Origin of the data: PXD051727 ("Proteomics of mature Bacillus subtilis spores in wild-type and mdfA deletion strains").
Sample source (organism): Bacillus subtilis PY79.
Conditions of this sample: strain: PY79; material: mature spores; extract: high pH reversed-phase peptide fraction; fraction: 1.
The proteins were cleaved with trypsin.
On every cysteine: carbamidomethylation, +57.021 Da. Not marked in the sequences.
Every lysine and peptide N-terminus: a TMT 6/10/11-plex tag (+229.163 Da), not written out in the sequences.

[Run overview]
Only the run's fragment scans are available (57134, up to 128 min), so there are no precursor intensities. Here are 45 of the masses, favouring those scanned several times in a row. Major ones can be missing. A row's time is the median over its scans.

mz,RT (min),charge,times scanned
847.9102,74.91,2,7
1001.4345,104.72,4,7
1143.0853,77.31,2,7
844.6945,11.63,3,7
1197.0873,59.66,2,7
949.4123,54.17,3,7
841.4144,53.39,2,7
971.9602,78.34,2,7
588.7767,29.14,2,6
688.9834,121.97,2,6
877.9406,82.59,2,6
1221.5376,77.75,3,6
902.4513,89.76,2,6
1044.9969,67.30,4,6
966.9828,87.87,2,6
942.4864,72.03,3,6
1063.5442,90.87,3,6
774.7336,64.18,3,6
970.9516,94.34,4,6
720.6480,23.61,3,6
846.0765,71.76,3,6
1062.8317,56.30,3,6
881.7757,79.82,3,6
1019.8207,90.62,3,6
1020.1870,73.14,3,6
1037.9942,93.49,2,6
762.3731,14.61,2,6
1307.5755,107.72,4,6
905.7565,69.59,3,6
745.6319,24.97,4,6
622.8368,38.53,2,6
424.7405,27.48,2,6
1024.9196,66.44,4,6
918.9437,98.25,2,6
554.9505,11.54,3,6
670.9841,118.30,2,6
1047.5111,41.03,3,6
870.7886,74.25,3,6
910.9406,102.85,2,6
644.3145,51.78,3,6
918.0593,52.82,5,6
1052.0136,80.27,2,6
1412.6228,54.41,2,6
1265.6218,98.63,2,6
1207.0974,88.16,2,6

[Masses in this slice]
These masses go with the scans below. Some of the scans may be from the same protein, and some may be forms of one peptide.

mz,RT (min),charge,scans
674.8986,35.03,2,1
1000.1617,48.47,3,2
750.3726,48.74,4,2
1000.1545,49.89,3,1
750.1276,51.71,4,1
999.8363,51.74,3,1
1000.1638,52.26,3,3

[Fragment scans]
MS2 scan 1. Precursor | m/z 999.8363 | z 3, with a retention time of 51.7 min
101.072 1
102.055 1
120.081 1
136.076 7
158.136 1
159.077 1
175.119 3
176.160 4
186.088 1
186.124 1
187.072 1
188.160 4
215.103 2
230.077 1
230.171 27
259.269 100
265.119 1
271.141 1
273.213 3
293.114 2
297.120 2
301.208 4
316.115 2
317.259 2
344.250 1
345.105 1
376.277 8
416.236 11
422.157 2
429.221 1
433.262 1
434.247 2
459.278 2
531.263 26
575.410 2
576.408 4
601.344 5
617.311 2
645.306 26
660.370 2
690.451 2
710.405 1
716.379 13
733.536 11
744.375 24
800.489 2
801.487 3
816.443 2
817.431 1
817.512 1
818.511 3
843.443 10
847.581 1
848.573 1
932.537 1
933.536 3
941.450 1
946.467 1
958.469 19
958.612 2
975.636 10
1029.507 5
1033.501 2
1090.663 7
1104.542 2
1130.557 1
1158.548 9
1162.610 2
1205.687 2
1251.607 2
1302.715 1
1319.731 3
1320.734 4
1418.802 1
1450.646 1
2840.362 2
Likeliest peptide: ADDNVVDAEYEEVNDDQNKK
Confidence: almost certain, 99%
From: Chaperone protein DnaK (dnaK, P17820)
Peak labels: intact tag 230.171, b4 645.306, b3 531.263, b5 744.375, b7 958.469, a5 716.379, y2 733.536, b2 416.236, y4 975.636, b6 843.443, b9 1158.548, y1 376.277, immonium Y 136.076, y5 1090.663, b8 1029.507, y7 isotope 1320.734, b1 301.208, a1 273.213, y7 1319.731, internal EY 293.114, a4 617.311, y4-NH3 958.612, y6 1205.687, internal EYE 422.157, internal DAE 316.115, internal VD 215.103, y7^2 660.370, internal DA 187.072, internal EY-CO 265.119, b7-NH3 941.450, internal DDN 345.105, b11 1450.646, internal DN 230.077, y3 847.581, immonium E 102.055, y8 1418.802, internal DA-CO 159.077, immonium Q 101.072, a9 1130.557, y7-NH3 1302.715

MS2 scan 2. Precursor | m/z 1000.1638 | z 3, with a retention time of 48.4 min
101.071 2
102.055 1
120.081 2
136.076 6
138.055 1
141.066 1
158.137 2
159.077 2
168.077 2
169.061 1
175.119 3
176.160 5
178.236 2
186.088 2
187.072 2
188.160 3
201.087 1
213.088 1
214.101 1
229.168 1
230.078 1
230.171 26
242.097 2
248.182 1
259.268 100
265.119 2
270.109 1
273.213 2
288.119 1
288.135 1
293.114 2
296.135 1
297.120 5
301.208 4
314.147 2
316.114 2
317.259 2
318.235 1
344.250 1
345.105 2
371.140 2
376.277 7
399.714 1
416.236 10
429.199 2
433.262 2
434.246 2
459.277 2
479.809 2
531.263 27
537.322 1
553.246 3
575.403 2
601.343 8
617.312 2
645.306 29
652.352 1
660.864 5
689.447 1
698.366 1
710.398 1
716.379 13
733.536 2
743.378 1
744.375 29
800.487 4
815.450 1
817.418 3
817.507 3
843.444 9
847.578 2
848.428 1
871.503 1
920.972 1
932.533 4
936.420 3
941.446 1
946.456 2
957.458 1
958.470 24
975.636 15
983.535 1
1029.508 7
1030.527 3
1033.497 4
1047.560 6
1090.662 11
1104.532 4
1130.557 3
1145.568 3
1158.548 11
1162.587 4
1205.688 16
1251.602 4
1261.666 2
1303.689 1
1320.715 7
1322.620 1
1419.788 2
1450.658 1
Compared with scan 1, the neutral mass is about 0.98 Da heavier. The peaks in common include scan 1's b9, b11, y1, y2, y3, y4, y5 and y6. Shifted by that mass, divided by the ion's charge: scan 1's y7 to 1320.715, y7^2 to 660.864, y8 to 1419.788.
Likeliest peptide: ADDNVVDAEYEEVN[+0.9840]DDQNKK
Confidence: almost certain, 99%
From: Chaperone protein DnaK (dnaK, P17820)
Peak labels: b5 744.375, b4 645.306, b3 531.263, intact tag 230.171, b7 958.470, y6 1205.688, y4 975.636, a5 716.379, b9 1158.548, y5 1090.662, b2 416.236, b6 843.444, y7 1320.715, y1 376.277, b8 1029.508, immonium Y 136.076, y7^2 660.864, b1 301.208, a9 1130.557, internal EY 293.114, a1 273.213, y3 847.578, y2 733.536, internal EY-CO 265.119, internal DA 187.072, internal DAE 316.114, a4 617.312, y4-NH3^2 479.809, y8 1419.788, internal DA-CO 159.077, immonium Q 101.071, internal DDN 345.105, y7-NH3^2 652.352, y11^2 920.972, b7-NH3 941.446, internal DN 230.078, internal AE 201.087, a6 815.450, immonium E 102.055, y7-NH3 1303.689, y8^2 710.398, y5-NH3^2 537.322, b11 1450.658

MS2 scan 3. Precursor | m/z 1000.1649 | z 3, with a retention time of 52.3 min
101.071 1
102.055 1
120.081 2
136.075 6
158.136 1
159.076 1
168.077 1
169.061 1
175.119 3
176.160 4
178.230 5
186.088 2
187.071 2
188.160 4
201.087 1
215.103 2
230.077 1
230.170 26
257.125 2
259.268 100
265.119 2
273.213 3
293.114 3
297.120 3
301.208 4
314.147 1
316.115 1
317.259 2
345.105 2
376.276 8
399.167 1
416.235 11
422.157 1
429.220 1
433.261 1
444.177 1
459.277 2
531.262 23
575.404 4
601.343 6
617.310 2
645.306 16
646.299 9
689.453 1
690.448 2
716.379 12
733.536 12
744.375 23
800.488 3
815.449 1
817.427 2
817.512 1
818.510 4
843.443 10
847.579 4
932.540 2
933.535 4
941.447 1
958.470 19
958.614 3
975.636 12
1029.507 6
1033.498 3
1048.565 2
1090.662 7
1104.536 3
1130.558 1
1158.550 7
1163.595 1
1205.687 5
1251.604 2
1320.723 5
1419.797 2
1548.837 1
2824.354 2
The same precursor as scan 2, but 4 min later. Shared peaks include scan 2's y1, y2, y3, y4, y5, y6, y7 and y8.
Likeliest peptide: ADDNVVDAEYEEVN[+0.9840]DDQNKK
Confidence: almost certain, 99%
From: Chaperone protein DnaK (dnaK, P17820)
Peak labels: intact tag 230.170, b5 744.375, b3 531.262, b7 958.470, b4 645.306, a5 716.379, y4 975.636, y2 733.536, b2 416.235, b6 843.443, y1 376.276, b9 1158.550, y5 1090.662, immonium Y 136.075, b8 1029.507, y7 1320.723, y6 1205.687, y3 847.579, b1 301.208, y4-NH3 958.614, internal EY 293.114, a1 273.213, y8 1419.797, internal DA 187.071, a4 617.310, internal EY-CO 265.119, internal VD 215.103, internal DDN 345.105, internal DAE 316.115, internal EYE 422.157, internal AE 201.087, internal DA-CO 159.076, y9 1548.837, immonium E 102.055, internal DN 230.077, a9 1130.558, immonium Q 101.071, b7-NH3 941.447, a6 815.449, internal DDNV 444.177

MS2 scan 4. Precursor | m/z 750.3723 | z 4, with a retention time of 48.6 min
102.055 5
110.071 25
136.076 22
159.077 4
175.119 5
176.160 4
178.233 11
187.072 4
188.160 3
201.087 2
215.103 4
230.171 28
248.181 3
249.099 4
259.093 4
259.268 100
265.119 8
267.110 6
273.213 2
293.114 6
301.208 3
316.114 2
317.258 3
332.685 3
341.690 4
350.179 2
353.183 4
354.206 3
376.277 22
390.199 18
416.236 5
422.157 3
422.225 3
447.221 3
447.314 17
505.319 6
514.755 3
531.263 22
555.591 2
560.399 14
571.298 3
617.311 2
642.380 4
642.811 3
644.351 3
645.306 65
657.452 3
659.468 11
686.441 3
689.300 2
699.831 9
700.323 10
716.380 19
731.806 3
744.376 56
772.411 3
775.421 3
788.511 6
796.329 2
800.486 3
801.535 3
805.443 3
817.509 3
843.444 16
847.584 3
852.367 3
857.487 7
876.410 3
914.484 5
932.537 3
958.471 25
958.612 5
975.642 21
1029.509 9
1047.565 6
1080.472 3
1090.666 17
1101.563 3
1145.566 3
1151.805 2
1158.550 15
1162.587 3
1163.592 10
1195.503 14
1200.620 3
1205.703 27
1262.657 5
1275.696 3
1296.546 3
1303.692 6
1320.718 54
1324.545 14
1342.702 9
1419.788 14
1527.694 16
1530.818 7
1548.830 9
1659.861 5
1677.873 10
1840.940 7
Same neutral mass as scan 2, in a different charge state and at about the same time. The peaks in common include scan 2's b9, y1, y3, y4, y5, y6, y7 and y8.
Likeliest peptide: ADDNVVDAEYEEVN[+0.9840]DDQNKK
Confidence: almost certain, 98%
From: Chaperone protein DnaK (dnaK, P17820)
Peak labels: b4 645.306, b5 744.376, y7 1320.718, intact tag 230.171, y6 1205.703, b7 958.471, immonium Y 136.076, y1 376.277, b3 531.263, y4 975.642, a5 716.380, y5 1090.666, b6 843.444, b9 1158.550, y8 1419.788, y10 1677.873, b8 1029.509, y9 1548.830, internal EY-CO 265.119, y11 1840.940, y9-H2O 1530.818, y7-NH3 1303.692, internal EY 293.114, y4-NH3 958.612, y10-H2O 1659.861, b2 416.236, immonium E 102.055, internal DA 187.072, internal DA-CO 159.077, internal EE 259.093, internal VD 215.103, internal EYE 422.157, y3 847.584, b1 301.208, a4 617.311, internal AE 201.087, internal DAE 316.114, a1 273.213

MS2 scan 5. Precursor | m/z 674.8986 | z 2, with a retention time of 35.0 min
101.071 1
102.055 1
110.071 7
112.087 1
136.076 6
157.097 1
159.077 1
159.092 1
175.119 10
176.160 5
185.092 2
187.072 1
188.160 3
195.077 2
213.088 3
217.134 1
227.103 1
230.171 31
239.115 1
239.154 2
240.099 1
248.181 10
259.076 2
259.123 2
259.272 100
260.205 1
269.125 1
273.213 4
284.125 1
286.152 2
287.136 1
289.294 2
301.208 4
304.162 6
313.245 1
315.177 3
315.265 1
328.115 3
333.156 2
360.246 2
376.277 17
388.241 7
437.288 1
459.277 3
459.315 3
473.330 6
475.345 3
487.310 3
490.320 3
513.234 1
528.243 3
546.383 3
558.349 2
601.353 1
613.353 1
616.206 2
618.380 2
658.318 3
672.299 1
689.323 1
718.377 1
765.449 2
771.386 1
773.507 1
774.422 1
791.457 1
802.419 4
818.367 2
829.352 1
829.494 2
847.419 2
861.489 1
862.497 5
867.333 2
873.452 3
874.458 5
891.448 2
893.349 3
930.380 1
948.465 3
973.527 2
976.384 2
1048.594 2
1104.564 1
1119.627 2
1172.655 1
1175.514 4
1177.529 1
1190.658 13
Likeliest peptide: ASVADEAVK isolated at M+1
Confidence: almost certain, 99%
From: Dihydropteroate synthase (sul, P28822)
Peak labels: intact tag 230.171, y1 376.277, b2 388.241, b7 isotope 874.458, y6 isotope 862.497, b6 802.419, b1 301.208, a1 273.213, b3 487.310, y3 546.383, y2 475.345, a3 459.315, b7 873.452, a2 360.246, b4 558.349, immonium E 102.055, a6 774.422, y6 861.489

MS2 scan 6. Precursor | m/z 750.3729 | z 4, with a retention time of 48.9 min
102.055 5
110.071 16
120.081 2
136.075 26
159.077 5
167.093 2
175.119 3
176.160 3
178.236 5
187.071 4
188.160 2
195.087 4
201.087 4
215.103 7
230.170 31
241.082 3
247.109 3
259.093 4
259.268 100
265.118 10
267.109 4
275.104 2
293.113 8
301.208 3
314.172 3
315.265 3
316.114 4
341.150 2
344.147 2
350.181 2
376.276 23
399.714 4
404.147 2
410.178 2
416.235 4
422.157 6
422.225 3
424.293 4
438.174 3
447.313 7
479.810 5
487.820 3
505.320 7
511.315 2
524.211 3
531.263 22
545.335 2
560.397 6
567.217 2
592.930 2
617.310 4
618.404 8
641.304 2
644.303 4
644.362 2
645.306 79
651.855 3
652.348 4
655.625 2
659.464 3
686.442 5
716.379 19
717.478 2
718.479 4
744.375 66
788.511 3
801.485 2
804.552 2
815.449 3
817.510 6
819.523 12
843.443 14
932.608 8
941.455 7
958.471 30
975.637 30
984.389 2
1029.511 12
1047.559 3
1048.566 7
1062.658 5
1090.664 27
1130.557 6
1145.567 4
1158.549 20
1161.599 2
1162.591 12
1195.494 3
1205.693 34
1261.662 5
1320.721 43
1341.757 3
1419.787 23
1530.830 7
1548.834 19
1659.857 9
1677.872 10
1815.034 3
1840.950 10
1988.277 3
Same precursor as scan 4 and at about the same time. The peaks in common include that scan's y4, y5, y6, y7, y8, y9, y10 and y11.
Likeliest peptide: ADDNVVDAEYEEVN[+0.9840]DDQNKK
Confidence: almost certain, 99%
From: Chaperone protein DnaK (dnaK, P17820)
Peak labels: b4 645.306, b5 744.375, y7 1320.721, y6 1205.693, intact tag 230.170, y4 975.637, b7 958.471, y5 1090.664, immonium Y 136.075, y8 1419.787, y1 376.276, b3 531.263, b9 1158.549, a5 716.379, y9 1548.834, b6 843.443, b8 1029.511, y10 1677.872, y11 1840.950, internal EY-CO 265.118, y10-H2O 1659.857, internal EY 293.113, internal VD 215.103, y9-H2O 1530.830, a9 1130.557, internal EYE 422.157, immonium E 102.055, internal DA-CO 159.077, y4-NH3^2 479.810, internal EE 259.093, internal DAE 316.114, b2 416.235, internal DA 187.071, y7-NH3^2 652.348, internal AE 201.087, a4 617.310, y3^2 424.293, internal EE-H2O 241.082, a6 815.449, b1 301.208, internal VVD 314.172, y7-H2O^2 651.855, internal EYE-H2O 404.147, internal EY-H2O 275.104, internal EVN[+0.9840] 344.147

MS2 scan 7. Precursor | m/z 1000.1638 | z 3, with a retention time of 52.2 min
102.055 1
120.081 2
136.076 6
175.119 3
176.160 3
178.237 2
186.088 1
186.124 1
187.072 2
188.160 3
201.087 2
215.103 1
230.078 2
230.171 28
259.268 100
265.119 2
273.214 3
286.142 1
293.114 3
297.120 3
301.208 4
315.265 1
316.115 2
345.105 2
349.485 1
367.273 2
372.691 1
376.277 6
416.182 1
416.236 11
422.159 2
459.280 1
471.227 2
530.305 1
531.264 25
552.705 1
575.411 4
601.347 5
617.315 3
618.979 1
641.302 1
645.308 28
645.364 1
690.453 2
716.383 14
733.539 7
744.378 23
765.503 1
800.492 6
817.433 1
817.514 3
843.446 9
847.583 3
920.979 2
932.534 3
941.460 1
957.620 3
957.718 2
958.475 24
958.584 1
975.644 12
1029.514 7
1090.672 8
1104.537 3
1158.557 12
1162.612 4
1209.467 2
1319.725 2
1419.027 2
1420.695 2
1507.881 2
Likeliest peptide: ADDNVVDAEYEEVNDDQNKK isolated at M+1
Confidence: about even, 60%
Other possibilities: ADDNVVDAEYEEVN[+0.9840]DDQNKK (about even, 40%)
From: Chaperone protein DnaK (dnaK, P17820)
Peak labels for the leading candidate: intact tag 230.171, b4 645.308, b3 531.264, b7 958.475, b5 744.378, a5 716.383, b9 1158.557, y4 975.644, b2 416.236, b6 843.446, y5 1090.672, b8 1029.514, y2 733.539, y1 376.277, immonium Y 136.076, b1 301.208, y3 847.583, a4 617.315, a1 273.214, internal EY 293.114, y2^2 367.273, internal DDN 345.105, internal DN 230.078, internal DAE 316.115, internal EY-CO 265.119, internal AE 201.087, internal EYE 422.159, internal DA 187.072, immonium E 102.055, internal VDA 286.142, internal VD 215.103

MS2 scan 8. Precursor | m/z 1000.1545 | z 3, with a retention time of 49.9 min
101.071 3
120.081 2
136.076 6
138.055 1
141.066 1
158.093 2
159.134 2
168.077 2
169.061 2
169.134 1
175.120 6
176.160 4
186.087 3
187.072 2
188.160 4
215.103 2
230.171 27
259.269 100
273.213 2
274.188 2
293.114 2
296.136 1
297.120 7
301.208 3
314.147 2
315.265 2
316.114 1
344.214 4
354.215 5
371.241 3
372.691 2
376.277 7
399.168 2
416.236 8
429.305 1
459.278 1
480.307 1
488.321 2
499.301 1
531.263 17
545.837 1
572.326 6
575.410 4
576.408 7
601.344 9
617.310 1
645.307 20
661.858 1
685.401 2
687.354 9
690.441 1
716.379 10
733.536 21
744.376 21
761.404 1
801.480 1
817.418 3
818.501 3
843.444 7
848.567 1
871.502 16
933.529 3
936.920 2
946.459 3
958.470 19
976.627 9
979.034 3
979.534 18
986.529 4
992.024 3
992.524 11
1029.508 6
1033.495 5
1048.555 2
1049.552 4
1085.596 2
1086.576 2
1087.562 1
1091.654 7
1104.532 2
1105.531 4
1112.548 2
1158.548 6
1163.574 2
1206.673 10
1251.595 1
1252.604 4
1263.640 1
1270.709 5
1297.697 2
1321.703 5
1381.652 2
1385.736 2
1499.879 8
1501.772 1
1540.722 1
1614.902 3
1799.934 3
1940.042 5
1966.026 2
The same neutral mass as scan 4, in a different charge state. A modification may sit on another residue here, which would move the fragments between the two sites. Recurring here: scan 4's b3, b4, b5, b6, b7, b8, b9 and y1.
Likeliest peptide: ADDNVVDAEYEEVNDDQN[+0.9840]KK
Confidence: highly likely, 90%
From: Chaperone protein DnaK (dnaK, P17820)
Peak labels: intact tag 230.171, b5 744.376, y2 733.536, b4 645.307, b7 958.470, b3 531.263, y6 1206.673, a5 716.379, y4 976.627, b2 416.236, y5 1091.654, y1 376.277, b6 843.444, b8 1029.508, b9 1158.548, immonium Y 136.076, b1 301.208, immonium Q 101.071, a1 273.213, y3 848.567, internal DAE 316.114, a4 617.310

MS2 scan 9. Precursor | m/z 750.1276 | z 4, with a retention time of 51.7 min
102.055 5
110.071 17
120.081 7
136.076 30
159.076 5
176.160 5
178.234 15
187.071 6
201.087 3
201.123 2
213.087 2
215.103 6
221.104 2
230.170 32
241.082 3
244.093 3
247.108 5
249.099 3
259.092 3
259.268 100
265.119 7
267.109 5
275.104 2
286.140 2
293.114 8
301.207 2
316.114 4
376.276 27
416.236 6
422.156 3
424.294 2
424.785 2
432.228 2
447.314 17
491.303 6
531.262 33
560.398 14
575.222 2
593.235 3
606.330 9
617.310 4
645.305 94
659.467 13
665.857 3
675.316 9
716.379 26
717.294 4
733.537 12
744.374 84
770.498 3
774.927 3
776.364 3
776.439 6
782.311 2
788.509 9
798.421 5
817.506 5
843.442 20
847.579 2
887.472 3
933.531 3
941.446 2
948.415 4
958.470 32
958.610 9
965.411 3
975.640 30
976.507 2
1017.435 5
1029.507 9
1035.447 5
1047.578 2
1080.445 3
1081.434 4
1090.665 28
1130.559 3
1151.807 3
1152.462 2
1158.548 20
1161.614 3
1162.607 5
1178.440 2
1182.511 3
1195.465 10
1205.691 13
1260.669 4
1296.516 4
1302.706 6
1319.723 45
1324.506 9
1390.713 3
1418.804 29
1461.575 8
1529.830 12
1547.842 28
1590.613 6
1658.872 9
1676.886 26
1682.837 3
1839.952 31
Same neutral mass as scan 1, at another charge and at about the same time. Shared peaks include that scan's y1, y2, y3, y4, y5, y6, y7 and y8.
Likeliest peptide: ADDNVVDAEYEEVNDDQNKK
Confidence: almost certain, 99%
From: Chaperone protein DnaK (dnaK, P17820)
Peak labels: b4 645.305, b5 744.374, y7 1319.723, b3 531.262, b7 958.470, intact tag 230.170, y11 1839.952, y4 975.640, immonium Y 136.076, y8 1418.804, y5 1090.665, y9 1547.842, y1 376.276, y10 1676.886, a5 716.379, b6 843.442, b9 1158.548, y6 1205.691, y9-H2O 1529.830, y2 733.537, y4-NH3 958.610, b8 1029.507, y10-H2O 1658.872, internal EY 293.114, internal EY-CO 265.119, internal VD 215.103, b2 416.236, y7-NH3 1302.706, internal DA 187.071, internal DA-CO 159.076, immonium E 102.055, a4 617.310, internal DAE 316.114, internal EYE 422.156, internal EE 259.092, internal DQ 244.093, internal AE 201.087, internal EE-H2O 241.082, a9 1130.559, b1 301.207, internal EY-H2O 275.104, y3 847.579, y3^2 424.294, b7-NH3 941.446, internal VDA 286.140

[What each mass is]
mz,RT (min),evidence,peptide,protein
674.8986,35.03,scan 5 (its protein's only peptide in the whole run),ASVADEAVK isolated at M+1,sul (rests on one peptide)
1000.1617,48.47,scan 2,ADDNVVDAEYEEVN[+0.9840]DDQNKK,dnaK
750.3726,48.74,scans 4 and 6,ADDNVVDAEYEEVN[+0.9840]DDQNKK,dnaK
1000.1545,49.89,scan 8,ADDNVVDAEYEEVNDDQN[+0.9840]KK,dnaK
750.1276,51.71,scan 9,ADDNVVDAEYEEVNDDQNKK,dnaK
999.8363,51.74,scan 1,ADDNVVDAEYEEVNDDQNKK,dnaK
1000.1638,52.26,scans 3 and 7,ADDNVVDAEYEEVN[+0.9840]DDQNKK,dnaK